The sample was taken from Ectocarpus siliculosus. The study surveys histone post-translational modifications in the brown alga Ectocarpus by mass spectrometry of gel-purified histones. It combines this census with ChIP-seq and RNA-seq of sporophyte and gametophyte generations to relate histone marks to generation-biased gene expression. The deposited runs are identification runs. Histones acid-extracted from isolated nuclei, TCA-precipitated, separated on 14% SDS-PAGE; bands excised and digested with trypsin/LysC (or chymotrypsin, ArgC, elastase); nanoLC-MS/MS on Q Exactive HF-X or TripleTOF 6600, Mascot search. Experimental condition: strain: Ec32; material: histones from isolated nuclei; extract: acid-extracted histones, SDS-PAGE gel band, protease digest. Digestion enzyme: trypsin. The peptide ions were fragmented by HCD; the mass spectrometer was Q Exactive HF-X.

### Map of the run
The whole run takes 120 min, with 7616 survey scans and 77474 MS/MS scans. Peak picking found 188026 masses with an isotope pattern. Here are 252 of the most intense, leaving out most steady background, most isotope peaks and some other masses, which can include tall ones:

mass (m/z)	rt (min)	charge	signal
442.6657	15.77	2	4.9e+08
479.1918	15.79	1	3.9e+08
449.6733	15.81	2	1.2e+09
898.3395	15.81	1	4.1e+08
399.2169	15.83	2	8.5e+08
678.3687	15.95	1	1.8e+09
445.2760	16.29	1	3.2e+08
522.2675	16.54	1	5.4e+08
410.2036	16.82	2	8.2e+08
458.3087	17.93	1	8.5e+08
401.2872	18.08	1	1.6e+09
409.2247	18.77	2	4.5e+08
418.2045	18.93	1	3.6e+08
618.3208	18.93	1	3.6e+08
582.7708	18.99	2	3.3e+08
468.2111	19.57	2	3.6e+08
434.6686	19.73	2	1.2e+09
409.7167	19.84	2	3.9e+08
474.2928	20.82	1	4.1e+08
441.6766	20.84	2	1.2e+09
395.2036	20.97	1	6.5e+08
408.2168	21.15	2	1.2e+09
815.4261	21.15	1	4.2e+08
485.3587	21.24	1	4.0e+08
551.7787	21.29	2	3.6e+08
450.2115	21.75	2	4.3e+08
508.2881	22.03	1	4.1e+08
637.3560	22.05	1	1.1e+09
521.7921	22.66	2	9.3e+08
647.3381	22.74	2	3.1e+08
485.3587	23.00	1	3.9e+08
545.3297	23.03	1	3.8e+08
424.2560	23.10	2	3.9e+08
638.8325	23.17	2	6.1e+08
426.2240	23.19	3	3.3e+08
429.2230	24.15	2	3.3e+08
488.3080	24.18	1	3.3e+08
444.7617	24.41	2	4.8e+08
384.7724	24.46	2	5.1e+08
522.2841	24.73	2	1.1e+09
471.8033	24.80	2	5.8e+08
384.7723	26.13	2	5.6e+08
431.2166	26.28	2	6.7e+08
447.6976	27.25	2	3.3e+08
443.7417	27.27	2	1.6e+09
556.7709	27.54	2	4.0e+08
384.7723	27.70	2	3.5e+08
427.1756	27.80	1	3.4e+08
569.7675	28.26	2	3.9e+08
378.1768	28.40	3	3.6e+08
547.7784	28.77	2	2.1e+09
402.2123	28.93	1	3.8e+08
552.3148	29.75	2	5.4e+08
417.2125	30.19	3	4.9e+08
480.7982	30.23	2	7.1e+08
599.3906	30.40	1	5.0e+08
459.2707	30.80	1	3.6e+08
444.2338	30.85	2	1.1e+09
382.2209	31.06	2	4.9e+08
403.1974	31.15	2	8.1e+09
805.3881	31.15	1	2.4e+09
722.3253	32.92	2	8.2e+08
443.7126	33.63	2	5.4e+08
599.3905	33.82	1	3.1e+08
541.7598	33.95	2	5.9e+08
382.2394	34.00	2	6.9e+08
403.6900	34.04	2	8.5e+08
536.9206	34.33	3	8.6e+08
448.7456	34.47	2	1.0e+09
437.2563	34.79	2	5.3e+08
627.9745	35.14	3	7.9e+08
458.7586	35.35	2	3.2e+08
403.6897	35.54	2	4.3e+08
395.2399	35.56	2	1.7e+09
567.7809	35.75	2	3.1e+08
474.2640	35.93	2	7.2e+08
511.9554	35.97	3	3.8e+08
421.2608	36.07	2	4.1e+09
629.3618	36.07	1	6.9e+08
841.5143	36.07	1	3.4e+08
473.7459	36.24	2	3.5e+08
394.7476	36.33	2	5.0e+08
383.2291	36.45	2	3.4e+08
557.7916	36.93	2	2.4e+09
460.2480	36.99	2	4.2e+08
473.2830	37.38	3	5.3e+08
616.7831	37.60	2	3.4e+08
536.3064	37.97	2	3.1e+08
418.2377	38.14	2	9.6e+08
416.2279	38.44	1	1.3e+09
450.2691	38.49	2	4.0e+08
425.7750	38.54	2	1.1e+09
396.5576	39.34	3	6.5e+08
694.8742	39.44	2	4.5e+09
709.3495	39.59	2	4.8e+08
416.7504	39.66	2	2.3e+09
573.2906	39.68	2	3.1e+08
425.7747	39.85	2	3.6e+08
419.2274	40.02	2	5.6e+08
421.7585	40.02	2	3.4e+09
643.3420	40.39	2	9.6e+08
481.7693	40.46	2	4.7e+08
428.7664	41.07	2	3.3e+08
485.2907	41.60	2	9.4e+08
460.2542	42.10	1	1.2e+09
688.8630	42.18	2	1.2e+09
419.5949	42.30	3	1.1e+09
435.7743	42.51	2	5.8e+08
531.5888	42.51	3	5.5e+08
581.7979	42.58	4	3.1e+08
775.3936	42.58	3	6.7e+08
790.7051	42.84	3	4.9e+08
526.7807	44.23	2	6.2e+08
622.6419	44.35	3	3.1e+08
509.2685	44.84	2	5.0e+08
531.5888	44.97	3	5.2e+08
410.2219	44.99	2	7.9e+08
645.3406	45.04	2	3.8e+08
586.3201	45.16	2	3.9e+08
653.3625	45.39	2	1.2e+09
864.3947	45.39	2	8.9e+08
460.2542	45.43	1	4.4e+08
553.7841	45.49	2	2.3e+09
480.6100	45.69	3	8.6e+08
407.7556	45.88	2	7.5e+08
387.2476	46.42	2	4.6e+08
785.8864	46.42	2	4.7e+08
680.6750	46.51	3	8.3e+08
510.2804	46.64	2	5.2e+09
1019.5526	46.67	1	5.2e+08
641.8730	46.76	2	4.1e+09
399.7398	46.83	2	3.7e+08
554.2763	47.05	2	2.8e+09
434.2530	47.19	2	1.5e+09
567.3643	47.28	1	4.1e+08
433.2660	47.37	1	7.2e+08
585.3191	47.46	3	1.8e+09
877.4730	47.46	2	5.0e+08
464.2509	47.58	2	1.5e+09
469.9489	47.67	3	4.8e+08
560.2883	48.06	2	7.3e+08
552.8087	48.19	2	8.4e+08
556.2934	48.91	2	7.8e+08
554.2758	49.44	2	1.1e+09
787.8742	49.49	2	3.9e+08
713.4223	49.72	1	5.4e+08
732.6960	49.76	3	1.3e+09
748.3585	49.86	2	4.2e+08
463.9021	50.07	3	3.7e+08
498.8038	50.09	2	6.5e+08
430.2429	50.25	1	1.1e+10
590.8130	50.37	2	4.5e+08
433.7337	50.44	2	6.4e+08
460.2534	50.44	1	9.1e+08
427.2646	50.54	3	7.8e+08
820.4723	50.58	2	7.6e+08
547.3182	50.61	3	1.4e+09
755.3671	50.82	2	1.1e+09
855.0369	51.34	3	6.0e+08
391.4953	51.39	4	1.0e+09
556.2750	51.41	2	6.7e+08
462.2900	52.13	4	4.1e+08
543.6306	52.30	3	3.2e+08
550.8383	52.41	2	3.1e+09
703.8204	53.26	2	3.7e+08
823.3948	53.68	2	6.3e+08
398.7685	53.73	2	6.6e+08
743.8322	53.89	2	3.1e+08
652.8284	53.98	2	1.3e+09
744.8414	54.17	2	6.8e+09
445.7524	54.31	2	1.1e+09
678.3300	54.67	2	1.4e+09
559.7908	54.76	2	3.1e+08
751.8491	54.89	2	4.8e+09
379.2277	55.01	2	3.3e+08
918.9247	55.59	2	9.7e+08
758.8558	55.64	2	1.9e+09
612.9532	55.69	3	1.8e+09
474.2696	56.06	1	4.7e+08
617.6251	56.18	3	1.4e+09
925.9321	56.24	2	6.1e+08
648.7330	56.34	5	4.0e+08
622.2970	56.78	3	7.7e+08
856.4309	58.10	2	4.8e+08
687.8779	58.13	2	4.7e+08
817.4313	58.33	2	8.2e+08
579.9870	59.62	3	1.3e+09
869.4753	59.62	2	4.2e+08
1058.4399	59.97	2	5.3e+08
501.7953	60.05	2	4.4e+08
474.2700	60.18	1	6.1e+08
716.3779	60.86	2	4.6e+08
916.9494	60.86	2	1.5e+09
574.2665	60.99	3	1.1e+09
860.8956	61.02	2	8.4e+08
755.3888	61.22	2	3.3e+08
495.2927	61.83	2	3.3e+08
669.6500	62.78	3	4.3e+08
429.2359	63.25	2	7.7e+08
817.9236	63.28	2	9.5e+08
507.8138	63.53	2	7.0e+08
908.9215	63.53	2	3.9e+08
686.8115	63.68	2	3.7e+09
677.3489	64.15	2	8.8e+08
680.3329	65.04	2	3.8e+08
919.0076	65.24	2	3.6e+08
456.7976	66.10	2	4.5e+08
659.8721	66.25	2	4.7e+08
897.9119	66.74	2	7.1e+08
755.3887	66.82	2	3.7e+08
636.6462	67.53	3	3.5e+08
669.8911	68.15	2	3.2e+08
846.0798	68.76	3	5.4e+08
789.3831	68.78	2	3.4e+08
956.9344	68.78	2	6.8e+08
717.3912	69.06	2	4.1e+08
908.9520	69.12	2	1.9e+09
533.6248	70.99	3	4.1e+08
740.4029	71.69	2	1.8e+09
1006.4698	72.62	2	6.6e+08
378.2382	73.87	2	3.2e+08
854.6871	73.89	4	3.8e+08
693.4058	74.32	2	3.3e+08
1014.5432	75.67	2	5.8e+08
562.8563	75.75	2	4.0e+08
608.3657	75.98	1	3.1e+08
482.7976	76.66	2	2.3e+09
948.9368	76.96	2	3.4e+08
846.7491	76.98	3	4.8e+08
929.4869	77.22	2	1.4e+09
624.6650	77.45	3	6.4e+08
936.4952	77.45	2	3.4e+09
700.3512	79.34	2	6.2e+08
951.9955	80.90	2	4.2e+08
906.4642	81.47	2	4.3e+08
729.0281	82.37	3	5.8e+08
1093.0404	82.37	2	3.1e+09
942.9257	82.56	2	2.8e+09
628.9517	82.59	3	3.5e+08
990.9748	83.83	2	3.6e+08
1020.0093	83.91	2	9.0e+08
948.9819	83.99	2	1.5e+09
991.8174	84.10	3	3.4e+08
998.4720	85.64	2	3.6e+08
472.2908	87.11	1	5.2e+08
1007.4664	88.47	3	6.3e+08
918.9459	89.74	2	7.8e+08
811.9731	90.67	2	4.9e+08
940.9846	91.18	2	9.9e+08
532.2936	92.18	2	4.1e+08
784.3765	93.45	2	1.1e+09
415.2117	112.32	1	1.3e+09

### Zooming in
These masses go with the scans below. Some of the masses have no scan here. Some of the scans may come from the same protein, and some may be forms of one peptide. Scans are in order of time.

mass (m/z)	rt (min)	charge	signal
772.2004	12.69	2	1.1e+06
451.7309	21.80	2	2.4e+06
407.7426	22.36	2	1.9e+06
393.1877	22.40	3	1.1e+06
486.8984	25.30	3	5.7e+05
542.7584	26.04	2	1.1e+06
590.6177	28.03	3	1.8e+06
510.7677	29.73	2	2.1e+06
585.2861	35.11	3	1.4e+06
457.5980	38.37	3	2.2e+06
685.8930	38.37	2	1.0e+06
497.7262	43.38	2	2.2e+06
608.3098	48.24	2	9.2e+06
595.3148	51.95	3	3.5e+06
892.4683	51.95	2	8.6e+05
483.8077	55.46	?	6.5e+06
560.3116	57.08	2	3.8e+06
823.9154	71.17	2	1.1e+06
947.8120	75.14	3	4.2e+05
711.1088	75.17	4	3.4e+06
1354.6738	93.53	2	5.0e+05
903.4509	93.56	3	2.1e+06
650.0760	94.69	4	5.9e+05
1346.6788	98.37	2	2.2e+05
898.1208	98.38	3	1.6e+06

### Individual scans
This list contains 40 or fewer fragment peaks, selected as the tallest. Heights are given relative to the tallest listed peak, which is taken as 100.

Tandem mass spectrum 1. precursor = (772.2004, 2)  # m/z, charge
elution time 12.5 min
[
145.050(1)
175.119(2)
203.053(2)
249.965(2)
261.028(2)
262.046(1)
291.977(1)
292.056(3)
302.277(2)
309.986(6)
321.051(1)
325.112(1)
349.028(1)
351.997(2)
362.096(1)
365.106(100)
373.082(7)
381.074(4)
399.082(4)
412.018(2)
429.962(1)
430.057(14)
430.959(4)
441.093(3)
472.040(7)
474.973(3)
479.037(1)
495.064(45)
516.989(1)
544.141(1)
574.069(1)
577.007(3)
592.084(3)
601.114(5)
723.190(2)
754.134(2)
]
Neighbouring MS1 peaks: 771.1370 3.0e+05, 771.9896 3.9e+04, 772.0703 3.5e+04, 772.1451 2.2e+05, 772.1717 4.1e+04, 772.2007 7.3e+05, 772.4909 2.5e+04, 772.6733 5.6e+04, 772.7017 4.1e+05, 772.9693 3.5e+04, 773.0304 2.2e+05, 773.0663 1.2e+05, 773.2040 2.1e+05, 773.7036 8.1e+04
Candidate sequences: unassigned

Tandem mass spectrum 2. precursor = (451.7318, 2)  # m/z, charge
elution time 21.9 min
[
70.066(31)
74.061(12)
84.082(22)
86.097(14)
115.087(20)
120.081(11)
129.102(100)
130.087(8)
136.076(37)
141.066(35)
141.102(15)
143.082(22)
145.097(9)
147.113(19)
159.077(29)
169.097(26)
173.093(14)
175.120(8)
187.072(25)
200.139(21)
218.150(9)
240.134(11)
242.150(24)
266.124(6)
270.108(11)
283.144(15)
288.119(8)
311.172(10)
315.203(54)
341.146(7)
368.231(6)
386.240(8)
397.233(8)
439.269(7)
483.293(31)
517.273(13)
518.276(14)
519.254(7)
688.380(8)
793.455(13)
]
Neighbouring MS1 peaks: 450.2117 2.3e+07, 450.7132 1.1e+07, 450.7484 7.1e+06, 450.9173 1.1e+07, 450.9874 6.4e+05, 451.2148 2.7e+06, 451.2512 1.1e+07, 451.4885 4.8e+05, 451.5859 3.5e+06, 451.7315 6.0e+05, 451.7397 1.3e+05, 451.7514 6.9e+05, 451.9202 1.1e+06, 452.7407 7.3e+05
Candidate sequences:
1. QLAENEAK: tentative, 60%
Matched peaks: {"147.113": "y1", "218.150": "y2", "242.150": "b2", "129.102": "y1-H2O", "130.087": "y1-NH3", "200.139": "y2-H2O", "84.082": "Imm-K-NH3", "86.097": "Imm-L/I"}
Probable second peptide in the scan: ADTAAKPAAAPAPAK/3 at m/z 450.92, with b2 187.072, b3 288.119, y3 315.203, y4 386.240, y5 483.293, y9 793.455

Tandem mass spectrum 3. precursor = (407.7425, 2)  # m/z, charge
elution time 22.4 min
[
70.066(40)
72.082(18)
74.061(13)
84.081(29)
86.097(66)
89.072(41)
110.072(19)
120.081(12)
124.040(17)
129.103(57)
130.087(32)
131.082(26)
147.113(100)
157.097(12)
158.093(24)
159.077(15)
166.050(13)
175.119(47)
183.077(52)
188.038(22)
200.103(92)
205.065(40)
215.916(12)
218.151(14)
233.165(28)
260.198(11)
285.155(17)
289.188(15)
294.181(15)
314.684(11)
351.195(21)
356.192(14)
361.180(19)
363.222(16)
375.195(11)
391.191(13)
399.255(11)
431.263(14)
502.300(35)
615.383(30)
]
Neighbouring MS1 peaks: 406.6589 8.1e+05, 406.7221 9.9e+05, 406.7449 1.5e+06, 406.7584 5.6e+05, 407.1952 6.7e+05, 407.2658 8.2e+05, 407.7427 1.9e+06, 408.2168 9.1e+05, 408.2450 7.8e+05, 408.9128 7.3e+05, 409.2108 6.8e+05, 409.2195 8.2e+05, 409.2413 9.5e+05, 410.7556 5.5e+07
Candidate sequences:
1. AQIAAAAAK: firm, 99%
Matched peaks: {"147.113": "y1", "218.151": "y2", "289.188": "y3", "431.263": "y5", "502.300": "y6", "615.383": "y7", "200.103": "b2", "129.103": "y1-H2O", "130.087": "y1-NH3", "183.077": "b2-NH3", "285.155": "AAAA internal", "84.081": "Imm-K-NH3", "86.097": "Imm-L/I"}

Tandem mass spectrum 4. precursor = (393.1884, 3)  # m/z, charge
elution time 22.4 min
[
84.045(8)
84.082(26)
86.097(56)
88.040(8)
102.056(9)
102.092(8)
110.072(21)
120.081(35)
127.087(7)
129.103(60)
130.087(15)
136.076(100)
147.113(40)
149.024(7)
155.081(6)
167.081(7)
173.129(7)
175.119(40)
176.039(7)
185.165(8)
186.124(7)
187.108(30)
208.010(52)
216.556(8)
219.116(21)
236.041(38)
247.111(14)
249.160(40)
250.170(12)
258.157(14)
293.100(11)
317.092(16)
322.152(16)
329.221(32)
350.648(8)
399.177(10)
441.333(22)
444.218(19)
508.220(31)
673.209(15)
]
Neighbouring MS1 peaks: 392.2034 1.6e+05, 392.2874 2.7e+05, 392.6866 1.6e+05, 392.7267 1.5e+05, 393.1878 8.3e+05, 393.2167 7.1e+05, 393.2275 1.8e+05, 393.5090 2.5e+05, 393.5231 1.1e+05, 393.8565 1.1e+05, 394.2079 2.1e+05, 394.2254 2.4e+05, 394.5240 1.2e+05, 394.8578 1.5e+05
Candidate sequences:
1. DVM(ox)DSDVRPK: tentative, 60%
2. SLSRAGGDGDDK: speculative, 10%
Different peptides fit this precursor.
Matched peaks for the first candidate: {"147.113": "y1", "250.170": "y4++", "129.103": "y1-H2O", "130.087": "y1-NH3", "88.040": "a1", "187.108": "a2", "84.082": "Imm-K-NH3"}

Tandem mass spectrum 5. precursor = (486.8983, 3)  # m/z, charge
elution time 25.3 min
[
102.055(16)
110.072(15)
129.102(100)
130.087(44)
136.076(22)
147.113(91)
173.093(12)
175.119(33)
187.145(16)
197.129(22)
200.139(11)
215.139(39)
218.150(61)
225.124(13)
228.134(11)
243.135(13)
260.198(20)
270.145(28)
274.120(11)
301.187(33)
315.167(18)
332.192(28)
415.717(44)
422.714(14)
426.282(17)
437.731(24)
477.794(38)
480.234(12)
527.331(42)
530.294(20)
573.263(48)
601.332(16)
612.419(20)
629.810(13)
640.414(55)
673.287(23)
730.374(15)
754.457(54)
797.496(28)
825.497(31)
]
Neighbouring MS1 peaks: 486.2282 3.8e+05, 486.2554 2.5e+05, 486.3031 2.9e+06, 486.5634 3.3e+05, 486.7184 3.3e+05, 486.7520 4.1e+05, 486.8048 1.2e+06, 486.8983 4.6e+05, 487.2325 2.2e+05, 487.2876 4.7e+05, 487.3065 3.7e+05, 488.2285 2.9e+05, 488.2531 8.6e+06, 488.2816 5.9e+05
Candidate sequences:
1. EALGEDTGEPERR: fair, 80%
Matched peaks: {"175.119": "y1", "422.714": "y7++", "480.234": "y8++", "573.263": "y10++", "629.810": "y11++", "102.055": "a1", "173.093": "a2"}
Probable second peptide in the scan: RVAVTINAK/2 at m/z 486.30, with y1 147.113, y2 218.150, y3 332.192, b4 426.282, b5 527.331, b6 640.414, b7 754.457, b8 825.497

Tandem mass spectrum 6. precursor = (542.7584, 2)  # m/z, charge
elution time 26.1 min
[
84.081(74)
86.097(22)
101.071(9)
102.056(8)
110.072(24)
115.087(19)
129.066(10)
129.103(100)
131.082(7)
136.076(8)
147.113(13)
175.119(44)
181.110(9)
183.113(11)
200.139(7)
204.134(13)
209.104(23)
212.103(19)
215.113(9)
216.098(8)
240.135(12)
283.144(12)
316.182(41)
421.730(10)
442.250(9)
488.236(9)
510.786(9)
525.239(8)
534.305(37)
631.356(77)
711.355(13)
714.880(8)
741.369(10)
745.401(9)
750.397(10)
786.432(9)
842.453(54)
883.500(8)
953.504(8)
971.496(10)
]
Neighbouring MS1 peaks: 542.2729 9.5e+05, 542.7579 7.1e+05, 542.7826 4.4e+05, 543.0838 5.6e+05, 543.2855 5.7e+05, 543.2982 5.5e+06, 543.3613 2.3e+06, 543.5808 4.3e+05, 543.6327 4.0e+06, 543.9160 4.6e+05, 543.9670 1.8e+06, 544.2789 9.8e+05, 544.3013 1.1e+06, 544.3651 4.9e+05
Candidate sequences:
1. GASQM(ox)ATAFGK: good, 90%
Matched peaks: {"147.113": "y1", "204.134": "y2", "741.369": "y7", "129.066": "b2", "216.098": "b3", "129.103": "y1-H2O", "101.071": "a2", "84.081": "Imm-K-NH3"}
Probable second peptide in the scan: KAVTEKEPNPPVYR/3 at m/z 543.30, with y1 175.119, b2 200.139, y4 534.305, y5 631.356, y6 745.401, y7 842.453, y8 971.496

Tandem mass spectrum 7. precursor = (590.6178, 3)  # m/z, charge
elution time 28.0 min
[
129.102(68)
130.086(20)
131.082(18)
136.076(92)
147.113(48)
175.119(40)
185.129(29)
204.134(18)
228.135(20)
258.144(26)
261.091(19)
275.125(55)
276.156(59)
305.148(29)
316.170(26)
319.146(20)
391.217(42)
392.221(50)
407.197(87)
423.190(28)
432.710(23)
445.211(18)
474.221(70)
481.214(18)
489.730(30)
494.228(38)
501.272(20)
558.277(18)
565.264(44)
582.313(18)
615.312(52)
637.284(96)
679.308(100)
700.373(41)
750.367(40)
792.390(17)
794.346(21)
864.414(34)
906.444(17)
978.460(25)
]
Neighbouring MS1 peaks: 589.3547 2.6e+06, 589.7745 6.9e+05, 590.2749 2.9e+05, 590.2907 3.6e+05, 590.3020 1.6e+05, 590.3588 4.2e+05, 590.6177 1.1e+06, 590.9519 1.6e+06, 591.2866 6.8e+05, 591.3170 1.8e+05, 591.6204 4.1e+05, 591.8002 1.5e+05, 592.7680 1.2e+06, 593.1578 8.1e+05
Candidate sequences:
1. HHQAYINNLNAAM(ox)EK: firm, 99%
Matched peaks: {"147.113": "y1", "276.156": "y2", "423.190": "y3", "494.228": "y4", "565.264": "y5", "679.308": "y6", "792.390": "y7", "275.125": "b2", "474.221": "b4", "637.284": "b5", "319.146": "b5++", "750.367": "b6", "864.414": "b7", "432.710": "b7++", "978.460": "b8", "489.730": "b8++", "129.102": "y1-H2O", "130.086": "y1-NH3", "258.144": "y2-H2O", "615.312": "y6-CH4SO", "445.211": "y8-NH3++", "558.277": "y10-H2O++", "481.214": "b8-NH3++", "228.135": "IN internal", "136.076": "Imm-Y"}

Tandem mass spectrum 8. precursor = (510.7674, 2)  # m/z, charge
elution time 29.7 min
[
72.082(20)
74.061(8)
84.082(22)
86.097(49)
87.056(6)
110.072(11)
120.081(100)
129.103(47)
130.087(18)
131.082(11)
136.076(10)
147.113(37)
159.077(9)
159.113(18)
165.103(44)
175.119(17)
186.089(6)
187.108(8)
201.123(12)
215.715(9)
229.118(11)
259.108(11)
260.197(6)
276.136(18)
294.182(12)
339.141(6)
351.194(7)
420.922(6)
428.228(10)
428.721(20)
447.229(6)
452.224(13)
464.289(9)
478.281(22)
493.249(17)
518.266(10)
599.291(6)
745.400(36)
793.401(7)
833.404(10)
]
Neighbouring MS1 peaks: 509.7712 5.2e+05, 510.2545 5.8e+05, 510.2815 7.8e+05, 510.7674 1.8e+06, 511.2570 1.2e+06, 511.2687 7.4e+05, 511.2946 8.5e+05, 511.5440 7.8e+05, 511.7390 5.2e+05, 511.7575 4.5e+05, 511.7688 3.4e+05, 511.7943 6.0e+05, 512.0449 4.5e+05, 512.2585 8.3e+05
Candidate sequences:
1. FQGSHGIFK: firm, 99%
Matched peaks: {"147.113": "y1", "294.182": "y2", "464.289": "y4", "745.400": "y7", "276.136": "b2", "129.103": "y1-H2O", "130.087": "y1-NH3", "428.228": "y8-H2O++", "428.721": "y8-NH3++", "259.108": "b2-NH3", "186.089": "QG internal", "339.141": "GSHG internal", "84.082": "Imm-K-NH3", "86.097": "Imm-L/I", "110.072": "Imm-H", "120.081": "Imm-F"}

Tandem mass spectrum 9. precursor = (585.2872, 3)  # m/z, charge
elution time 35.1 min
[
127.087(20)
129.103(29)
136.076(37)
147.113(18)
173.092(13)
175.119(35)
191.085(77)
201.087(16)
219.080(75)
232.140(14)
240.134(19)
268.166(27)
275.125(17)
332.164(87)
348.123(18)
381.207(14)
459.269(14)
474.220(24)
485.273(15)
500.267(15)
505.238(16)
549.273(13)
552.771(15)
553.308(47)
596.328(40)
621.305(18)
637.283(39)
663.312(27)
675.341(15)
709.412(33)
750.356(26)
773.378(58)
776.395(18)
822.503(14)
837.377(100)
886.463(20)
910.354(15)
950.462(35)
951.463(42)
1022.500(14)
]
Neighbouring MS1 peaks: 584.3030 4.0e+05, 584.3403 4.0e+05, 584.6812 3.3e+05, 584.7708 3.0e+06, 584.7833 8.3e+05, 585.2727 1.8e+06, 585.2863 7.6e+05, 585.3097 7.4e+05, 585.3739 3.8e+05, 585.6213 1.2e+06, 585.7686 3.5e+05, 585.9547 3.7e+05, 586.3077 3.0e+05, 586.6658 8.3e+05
Compared with scan 7, the neutral mass is about 15.99 Da lighter. Recurring here: scan 7's b2, b4, b5 and y1. Shifted by that mass: scan 7's y5 to 549.273, y6 to 663.312, y7 to 776.395.
Candidate sequences:
1. HHQAYINNLNAAMEK: firm, 99%
Matched peaks: {"147.113": "y1", "549.273": "y5", "663.312": "y6", "332.164": "y6++", "776.395": "y7", "275.125": "b2", "474.220": "b4", "637.283": "b5", "129.103": "y1-H2O", "505.238": "YINN internal", "136.076": "Imm-Y"}

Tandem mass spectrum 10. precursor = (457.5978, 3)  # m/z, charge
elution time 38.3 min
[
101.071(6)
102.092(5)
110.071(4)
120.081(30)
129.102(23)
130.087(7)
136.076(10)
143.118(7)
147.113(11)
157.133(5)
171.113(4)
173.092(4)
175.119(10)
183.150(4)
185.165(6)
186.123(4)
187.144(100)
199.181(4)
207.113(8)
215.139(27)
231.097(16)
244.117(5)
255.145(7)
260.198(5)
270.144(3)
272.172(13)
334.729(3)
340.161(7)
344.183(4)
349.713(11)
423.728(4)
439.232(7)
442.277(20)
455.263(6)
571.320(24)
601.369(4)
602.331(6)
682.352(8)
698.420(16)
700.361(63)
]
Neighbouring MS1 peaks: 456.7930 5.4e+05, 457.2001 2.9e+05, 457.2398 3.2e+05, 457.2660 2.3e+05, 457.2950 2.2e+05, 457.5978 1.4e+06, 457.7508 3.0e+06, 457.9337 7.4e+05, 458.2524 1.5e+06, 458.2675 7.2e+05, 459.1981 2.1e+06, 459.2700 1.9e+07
Candidate sequences:
1. GKPTAFAPNQVIK: firm, 99%
Matched peaks: {"147.113": "y1", "260.198": "y2", "601.369": "y5", "698.420": "y6", "349.713": "y6++", "186.123": "b2", "455.263": "b5", "602.331": "b6", "129.102": "y1-H2O", "130.087": "y1-NH3", "101.071": "Imm-Q", "120.081": "Imm-F"}

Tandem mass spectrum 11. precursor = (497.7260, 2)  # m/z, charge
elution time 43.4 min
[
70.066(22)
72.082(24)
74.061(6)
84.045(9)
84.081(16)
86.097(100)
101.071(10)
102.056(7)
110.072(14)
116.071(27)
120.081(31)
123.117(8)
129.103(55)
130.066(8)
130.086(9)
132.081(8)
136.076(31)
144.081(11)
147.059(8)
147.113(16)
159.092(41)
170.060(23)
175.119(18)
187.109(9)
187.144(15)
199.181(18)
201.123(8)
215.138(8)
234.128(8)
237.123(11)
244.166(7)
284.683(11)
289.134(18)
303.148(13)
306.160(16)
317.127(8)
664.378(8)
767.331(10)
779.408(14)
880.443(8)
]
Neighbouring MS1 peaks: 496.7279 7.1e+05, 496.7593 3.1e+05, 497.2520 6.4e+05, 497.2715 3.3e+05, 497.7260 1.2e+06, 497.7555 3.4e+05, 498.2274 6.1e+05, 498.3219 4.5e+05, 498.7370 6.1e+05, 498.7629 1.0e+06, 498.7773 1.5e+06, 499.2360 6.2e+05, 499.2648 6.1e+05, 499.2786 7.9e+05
Candidate sequences: not identified

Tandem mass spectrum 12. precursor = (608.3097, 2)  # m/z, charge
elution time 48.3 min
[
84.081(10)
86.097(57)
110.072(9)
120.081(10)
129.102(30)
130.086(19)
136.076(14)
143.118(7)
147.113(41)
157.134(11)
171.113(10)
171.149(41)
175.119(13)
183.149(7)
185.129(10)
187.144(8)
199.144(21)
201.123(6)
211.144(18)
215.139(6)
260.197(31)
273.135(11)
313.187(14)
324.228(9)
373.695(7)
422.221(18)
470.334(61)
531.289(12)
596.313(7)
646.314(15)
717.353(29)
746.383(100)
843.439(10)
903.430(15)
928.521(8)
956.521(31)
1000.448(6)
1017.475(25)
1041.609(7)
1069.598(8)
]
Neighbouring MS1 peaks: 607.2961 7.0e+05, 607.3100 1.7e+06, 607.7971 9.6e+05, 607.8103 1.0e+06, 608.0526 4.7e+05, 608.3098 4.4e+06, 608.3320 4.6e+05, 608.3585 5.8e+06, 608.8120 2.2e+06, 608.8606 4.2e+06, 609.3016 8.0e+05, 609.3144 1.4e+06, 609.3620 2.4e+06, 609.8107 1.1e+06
Candidate sequences:
1. VVNWADVQER: firm, 99%
Matched peaks: {"175.119": "y1", "531.289": "y4", "646.314": "y5", "717.353": "y6", "903.430": "y7", "1017.475": "y8", "199.144": "b2", "313.187": "b3", "1000.448": "y8-NH3", "171.149": "a2"}

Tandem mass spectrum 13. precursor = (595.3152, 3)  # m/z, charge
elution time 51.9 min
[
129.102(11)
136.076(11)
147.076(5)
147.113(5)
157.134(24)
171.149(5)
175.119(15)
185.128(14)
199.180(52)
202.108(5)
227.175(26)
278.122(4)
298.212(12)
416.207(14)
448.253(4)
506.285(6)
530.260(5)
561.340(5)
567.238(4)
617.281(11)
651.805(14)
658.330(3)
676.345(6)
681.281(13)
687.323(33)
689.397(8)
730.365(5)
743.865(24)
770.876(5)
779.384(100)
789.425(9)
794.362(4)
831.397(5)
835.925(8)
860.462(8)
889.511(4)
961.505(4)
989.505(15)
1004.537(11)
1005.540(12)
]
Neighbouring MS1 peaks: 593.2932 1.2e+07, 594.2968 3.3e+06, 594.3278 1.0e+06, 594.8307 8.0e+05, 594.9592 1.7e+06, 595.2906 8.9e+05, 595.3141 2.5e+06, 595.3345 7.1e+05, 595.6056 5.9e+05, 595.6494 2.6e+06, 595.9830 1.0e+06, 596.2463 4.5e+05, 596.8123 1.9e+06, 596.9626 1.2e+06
Candidate sequences:
1. LIALANELDEGGRQER: firm, 99%
Matched peaks: {"175.119": "y1", "416.207": "y7++", "530.260": "y9++", "651.805": "y11++", "687.323": "y12++", "743.865": "y13++", "779.384": "y14++", "835.925": "y15++", "227.175": "b2", "298.212": "b3", "770.876": "y14-NH3++", "199.180": "a2", "157.134": "IA-CO internal", "185.128": "IA internal"}

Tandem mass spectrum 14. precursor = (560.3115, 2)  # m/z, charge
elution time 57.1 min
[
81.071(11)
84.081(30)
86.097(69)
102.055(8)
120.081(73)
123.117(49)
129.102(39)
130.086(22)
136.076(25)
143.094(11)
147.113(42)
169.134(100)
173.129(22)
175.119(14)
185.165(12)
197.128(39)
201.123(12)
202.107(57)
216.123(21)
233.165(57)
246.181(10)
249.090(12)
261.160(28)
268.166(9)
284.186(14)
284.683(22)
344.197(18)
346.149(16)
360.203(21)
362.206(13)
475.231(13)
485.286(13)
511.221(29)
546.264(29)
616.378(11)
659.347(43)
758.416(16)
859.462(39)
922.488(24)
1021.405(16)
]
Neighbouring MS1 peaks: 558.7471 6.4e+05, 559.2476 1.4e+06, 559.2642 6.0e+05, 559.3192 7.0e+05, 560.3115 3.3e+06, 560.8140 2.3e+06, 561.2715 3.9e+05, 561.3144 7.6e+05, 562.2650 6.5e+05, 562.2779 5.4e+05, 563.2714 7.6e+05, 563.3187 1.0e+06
Candidate sequences: unassigned

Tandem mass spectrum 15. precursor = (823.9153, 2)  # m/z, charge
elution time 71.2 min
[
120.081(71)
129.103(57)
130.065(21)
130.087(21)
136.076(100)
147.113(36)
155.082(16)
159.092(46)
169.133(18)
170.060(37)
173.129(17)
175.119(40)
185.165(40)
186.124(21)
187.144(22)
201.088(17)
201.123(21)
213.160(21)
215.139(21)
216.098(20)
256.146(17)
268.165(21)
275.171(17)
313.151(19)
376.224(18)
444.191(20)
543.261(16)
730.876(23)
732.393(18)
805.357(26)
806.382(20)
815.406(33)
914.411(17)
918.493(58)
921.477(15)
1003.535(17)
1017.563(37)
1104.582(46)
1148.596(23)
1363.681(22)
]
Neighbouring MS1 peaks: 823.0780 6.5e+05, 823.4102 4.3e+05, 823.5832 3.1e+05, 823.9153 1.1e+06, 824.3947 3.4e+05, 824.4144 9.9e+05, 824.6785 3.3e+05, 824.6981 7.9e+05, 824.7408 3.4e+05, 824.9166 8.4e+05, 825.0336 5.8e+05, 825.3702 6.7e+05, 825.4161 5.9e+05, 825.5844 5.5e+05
Candidate sequences:
1. WPSQMVSVDQLTGAK: firm, 99%
Matched peaks: {"147.113": "y1", "275.171": "y3", "376.224": "y4", "732.393": "y7", "918.493": "y9", "1017.563": "y10", "1148.596": "y11", "1363.681": "y13", "730.876": "y14++", "129.103": "y1-H2O", "130.087": "y1-NH3", "201.123": "y2-NH3", "256.146": "a2", "815.406": "precursor-NH3++", "313.151": "PSQ internal", "444.191": "PSQM internal", "543.261": "PSQMV internal", "159.092": "Imm-W"}

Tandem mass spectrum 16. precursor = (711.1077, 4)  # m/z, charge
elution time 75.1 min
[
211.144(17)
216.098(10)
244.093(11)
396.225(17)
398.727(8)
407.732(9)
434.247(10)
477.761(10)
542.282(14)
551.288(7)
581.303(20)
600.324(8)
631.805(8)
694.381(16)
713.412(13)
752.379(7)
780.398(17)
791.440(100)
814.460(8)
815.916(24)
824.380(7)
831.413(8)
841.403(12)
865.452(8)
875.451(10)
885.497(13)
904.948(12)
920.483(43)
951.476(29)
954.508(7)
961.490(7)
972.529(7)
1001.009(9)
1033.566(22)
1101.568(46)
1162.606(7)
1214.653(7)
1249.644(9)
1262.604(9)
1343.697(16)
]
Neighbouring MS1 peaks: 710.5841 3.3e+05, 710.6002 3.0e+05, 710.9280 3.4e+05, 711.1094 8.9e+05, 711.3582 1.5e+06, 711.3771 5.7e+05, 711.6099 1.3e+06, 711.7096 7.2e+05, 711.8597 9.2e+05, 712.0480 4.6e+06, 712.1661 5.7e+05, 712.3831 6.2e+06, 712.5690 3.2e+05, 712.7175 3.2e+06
Candidate sequences:
1. LAENAVNEVGDVAGDIKDGVEDAADKVK: good, 90%
Matched peaks: {"875.451": "y8", "694.381": "y13++", "780.398": "y15++", "815.916": "y16++", "865.452": "y17++", "951.476": "y19++", "1001.009": "y20++", "841.403": "b8", "824.380": "b8-NH3", "244.093": "AGD internal"}
Probable second peptide in the scan: ARPAGFLTASEIEPLSTAFR/3 at m/z 712.05, with y5 581.303, b6 600.324, b7 713.412, y7 791.440, b8 814.460, b9 885.497, y8 920.483, b10 972.529, y9 1033.566, b11 1101.568, y10 1162.606, b12 1214.653, y11 1249.644, b13 1343.697

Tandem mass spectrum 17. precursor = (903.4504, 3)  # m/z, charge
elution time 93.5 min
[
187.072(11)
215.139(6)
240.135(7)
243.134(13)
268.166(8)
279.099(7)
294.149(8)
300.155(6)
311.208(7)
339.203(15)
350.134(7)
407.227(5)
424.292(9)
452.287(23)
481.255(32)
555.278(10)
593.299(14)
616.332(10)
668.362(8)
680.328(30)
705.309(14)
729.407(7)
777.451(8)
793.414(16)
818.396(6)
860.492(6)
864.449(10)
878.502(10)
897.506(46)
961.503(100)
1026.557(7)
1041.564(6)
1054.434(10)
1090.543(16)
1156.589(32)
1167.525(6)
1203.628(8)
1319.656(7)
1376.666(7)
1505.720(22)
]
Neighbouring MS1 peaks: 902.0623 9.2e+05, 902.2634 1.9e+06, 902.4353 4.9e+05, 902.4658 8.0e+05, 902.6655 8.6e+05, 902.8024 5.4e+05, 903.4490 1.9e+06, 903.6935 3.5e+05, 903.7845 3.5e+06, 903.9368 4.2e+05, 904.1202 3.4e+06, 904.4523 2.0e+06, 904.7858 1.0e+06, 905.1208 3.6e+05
Candidate sequences:
1. APAVLPDLTYDYGELEPAISGEIM(ox)K: firm, 99%
Matched peaks: {"294.149": "y2", "593.299": "y5", "680.328": "y6", "793.414": "y7", "864.449": "y8", "961.503": "y9", "481.255": "y9++", "1090.543": "y10", "1203.628": "y11", "240.135": "b3", "339.203": "b4", "452.287": "b5", "777.451": "b8", "878.502": "b9", "1041.564": "b10", "1156.589": "b11", "1319.656": "b12", "1376.666": "b13", "1505.720": "b14", "616.332": "y6-CH4SO", "897.506": "y9-CH4SO", "860.492": "b9-H2O", "311.208": "a4", "424.292": "a5", "187.072": "GE internal", "215.139": "LT internal", "243.134": "EL internal", "268.166": "PAV internal", "279.099": "YD internal", "300.155": "GEL internal", "350.134": "YGE internal", "555.278": "PAISGE internal", "705.309": "PDLTYD internal"}

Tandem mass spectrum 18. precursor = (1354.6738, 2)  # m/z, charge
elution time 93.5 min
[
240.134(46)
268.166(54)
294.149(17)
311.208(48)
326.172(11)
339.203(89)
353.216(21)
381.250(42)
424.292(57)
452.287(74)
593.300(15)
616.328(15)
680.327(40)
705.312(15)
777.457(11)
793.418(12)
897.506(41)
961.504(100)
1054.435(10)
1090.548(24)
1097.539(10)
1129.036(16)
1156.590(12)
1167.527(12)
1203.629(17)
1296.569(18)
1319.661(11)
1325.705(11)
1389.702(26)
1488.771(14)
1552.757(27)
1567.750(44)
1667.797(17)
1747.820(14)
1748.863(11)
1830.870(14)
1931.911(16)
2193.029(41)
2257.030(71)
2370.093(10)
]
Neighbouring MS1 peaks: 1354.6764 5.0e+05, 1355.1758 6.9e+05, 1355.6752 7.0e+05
Same neutral mass as scan 17, at another charge and at about the same time. Shared peaks include scan 17's b12, y2, y5, y6, y7, y9, y10 and y11.
Candidate sequences:
1. APAVLPDLTYDYGELEPAISGEIM(ox)K: firm, 99%
Matched peaks: {"294.149": "y2", "593.300": "y5", "680.327": "y6", "793.418": "y7", "961.504": "y9", "1090.548": "y10", "1203.629": "y11", "1389.702": "y13", "1552.757": "y14", "1667.797": "y15", "1830.870": "y16", "1931.911": "y17", "2257.030": "y20", "1129.036": "y20++", "240.134": "b3", "339.203": "b4", "452.287": "b5", "777.457": "b8", "1156.590": "b11", "1319.661": "b12", "1747.820": "b16", "616.328": "y6-CH4SO", "897.506": "y9-CH4SO", "1325.705": "y13-CH4SO", "311.208": "a4", "424.292": "a5", "268.166": "PAV internal", "326.172": "LPD internal", "381.250": "PAVL internal", "705.312": "PDLTYD internal"}

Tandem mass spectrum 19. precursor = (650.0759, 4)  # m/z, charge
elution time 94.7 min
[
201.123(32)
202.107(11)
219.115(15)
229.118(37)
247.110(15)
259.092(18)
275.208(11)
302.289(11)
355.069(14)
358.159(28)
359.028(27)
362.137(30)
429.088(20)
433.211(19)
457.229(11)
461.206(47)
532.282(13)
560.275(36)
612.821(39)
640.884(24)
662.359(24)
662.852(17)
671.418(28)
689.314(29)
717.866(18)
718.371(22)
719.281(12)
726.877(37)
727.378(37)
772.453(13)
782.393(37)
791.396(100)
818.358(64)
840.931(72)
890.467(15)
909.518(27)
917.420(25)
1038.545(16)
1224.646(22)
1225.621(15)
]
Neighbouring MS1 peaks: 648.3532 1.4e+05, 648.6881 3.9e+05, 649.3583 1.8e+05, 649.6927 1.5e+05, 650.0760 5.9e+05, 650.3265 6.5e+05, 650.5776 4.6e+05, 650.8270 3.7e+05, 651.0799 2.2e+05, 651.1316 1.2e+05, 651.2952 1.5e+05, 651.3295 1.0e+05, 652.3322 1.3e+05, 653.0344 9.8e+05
Candidate sequences:
1. M(ox)VDVVEEVVEEVWEHTPEGLKK: firm, 99%
Matched peaks: {"275.208": "y2", "772.453": "y7", "909.518": "y8", "1038.545": "y9", "1224.646": "y10", "612.821": "y10++", "662.359": "y11++", "726.877": "y12++", "791.396": "y13++", "840.931": "y14++", "890.467": "y15++", "1225.621": "y21++", "247.110": "b2", "362.137": "b3", "461.206": "b4", "560.275": "b5", "689.314": "b6", "818.358": "b7", "917.420": "b8", "717.866": "y12-H2O++", "718.371": "y12-NH3++", "782.393": "y13-H2O++", "219.115": "a2", "433.211": "a4", "532.282": "a5", "201.123": "VE-CO internal", "229.118": "VE internal", "259.092": "EE internal", "358.159": "VEE internal", "457.229": "VVEE internal", "727.378": "y12++ isotope"}

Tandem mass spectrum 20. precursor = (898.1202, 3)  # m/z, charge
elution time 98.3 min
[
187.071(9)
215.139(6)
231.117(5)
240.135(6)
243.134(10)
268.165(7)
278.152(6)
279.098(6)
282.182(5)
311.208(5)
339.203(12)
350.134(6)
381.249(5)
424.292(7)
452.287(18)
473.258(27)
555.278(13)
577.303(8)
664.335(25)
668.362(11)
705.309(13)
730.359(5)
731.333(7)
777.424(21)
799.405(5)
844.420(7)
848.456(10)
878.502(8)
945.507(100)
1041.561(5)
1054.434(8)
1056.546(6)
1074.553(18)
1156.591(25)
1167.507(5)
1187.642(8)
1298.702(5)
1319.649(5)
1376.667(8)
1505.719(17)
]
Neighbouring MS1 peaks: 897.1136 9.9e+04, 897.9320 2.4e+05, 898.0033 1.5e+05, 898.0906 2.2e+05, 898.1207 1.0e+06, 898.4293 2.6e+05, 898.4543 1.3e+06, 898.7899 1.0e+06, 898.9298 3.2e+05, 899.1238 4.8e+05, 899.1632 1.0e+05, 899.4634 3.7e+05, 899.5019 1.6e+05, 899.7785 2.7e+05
Against scan 17, this peptide measures about 15.99 Da lighter. Recurring here: that scan's b4, b5, b9, b10, b11, b12, b13 and b14. Shifted by that mass: that scan's y2 to 278.152, y5 to 577.303, y6 to 664.335, y7 to 777.424, y8 to 848.456.
Candidate sequences:
1. APAVLPDLTYDYGELEPAISGEIMK: firm, 99%
Matched peaks: {"278.152": "y2", "577.303": "y5", "664.335": "y6", "777.424": "y7", "848.456": "y8", "945.507": "y9", "473.258": "y9++", "1074.553": "y10", "1187.642": "y11", "240.135": "b3", "339.203": "b4", "452.287": "b5", "878.502": "b9", "1041.561": "b10", "1156.591": "b11", "1319.649": "b12", "1376.667": "b13", "1505.719": "b14", "1056.546": "y10-H2O", "311.208": "a4", "424.292": "a5", "187.071": "GE internal", "215.139": "LT internal", "243.134": "EL internal", "268.165": "PAV internal", "279.098": "YD internal", "282.182": "PAI internal", "350.134": "YGE internal", "381.249": "PAVL internal", "555.278": "PAISGE internal", "705.309": "PDLTYD internal"}

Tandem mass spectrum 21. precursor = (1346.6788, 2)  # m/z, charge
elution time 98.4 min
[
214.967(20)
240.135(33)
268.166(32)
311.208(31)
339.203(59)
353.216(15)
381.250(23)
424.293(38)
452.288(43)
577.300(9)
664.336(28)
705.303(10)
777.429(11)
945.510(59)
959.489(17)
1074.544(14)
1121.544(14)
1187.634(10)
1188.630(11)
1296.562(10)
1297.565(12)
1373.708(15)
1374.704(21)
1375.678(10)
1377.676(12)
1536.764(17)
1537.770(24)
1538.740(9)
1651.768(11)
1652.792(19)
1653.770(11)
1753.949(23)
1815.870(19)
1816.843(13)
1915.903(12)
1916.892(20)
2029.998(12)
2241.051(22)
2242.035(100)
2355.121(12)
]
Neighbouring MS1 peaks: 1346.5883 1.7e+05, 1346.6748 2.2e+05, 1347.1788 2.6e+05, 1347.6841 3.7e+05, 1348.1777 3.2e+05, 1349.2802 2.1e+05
The same neutral mass as scan 20, at another charge and at about the same time. Shared peaks include that scan's b4, b5, y5, y6, y7, y9, y10 and y11.
Candidate sequences:
1. APAVLPDLTYDYGELEPAISGEIMK: firm, 99%
Matched peaks: {"577.300": "y5", "664.336": "y6", "777.429": "y7", "945.510": "y9", "1074.544": "y10", "1187.634": "y11", "1373.708": "y13", "1536.764": "y14", "1651.768": "y15", "2241.051": "y20", "240.135": "b3", "339.203": "b4", "452.288": "b5", "1915.903": "b18", "311.208": "a4", "424.293": "a5", "268.166": "PAV internal", "381.250": "PAVL internal", "1188.630": "y11 isotope", "1374.704": "y13 isotope", "1537.770": "y14 isotope", "1916.892": "b18 isotope"}

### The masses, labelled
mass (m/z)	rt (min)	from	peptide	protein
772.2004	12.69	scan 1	unlabelled	-
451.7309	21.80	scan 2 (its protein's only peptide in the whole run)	QLAENEAK (uncertain)	Nuclear distribution protein NUDC (Predicted) (D7G129), if the peptide is right (rests on one peptide)
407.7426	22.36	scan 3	AQIAAAAAK	Metacaspase (D7G061)
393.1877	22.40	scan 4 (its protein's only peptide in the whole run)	DVM(ox)DSDVRPK (uncertain)	WD-40 repeat family protein / mitotic checkpoint protein, putative (D8LSN8), if the peptide is right (rests on one peptide)
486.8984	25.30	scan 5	EALGEDTGEPERR (uncertain)	Metacaspase (D7G061), if the peptide is right
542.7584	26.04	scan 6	GASQM(ox)ATAFGK	Metacaspase (D7G061)
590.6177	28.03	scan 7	HHQAYINNLNAAM(ox)EK	putativeMnSOD
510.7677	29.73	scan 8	FQGSHGIFK	Metacaspase (D7G061)
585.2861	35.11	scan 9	HHQAYINNLNAAMEK	putativeMnSOD
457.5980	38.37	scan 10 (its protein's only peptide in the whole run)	GKPTAFAPNQVIK	FKB11 (rests on one peptide)
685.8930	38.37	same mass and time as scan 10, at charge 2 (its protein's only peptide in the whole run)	GKPTAFAPNQVIK	FKB11 (rests on one peptide)
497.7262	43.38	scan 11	unlabelled	-
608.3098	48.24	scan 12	VVNWADVQER	putativeMnSOD
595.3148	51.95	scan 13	LIALANELDEGGRQER	Metacaspase (D7G061)
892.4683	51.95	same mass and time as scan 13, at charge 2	LIALANELDEGGRQER	Metacaspase (D7G061)
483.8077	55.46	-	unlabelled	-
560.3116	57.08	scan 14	unlabelled	-
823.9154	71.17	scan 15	WPSQMVSVDQLTGAK	Metacaspase (D7G061)
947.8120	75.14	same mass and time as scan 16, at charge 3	LAENAVNEVGDVAGDIKDGVEDAADKVK	Metacaspase (D7G061)
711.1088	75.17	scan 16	LAENAVNEVGDVAGDIKDGVEDAADKVK	Metacaspase (D7G061)
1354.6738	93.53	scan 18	APAVLPDLTYDYGELEPAISGEIM(ox)K	putativeMnSOD
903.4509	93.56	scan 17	APAVLPDLTYDYGELEPAISGEIM(ox)K	putativeMnSOD
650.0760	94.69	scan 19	M(ox)VDVVEEVVEEVWEHTPEGLKK	Metacaspase (D7G061)
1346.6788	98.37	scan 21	APAVLPDLTYDYGELEPAISGEIMK	putativeMnSOD
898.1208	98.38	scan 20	APAVLPDLTYDYGELEPAISGEIMK	putativeMnSOD

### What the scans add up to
- Scans 3, 6, 8, 13, 15, 16 and 19: 7 peptides of Metacaspase (Esi_0394_0017, D7G061). These scans cover residues 1719-1727, 1736-1763, 1791-1812, 2090-2104, 2255-2270 and 2274-2293 of its 2358 residues. Scan 5 may belong here too.
- Scans 7, 9, 12, 17, 18, 20 and 21: 3 peptides of Superoxide dismutase (putativeMnSOD, D7FQ23). These scans cover residues 29-53, 59-73 and 215-224 of its 230 residues.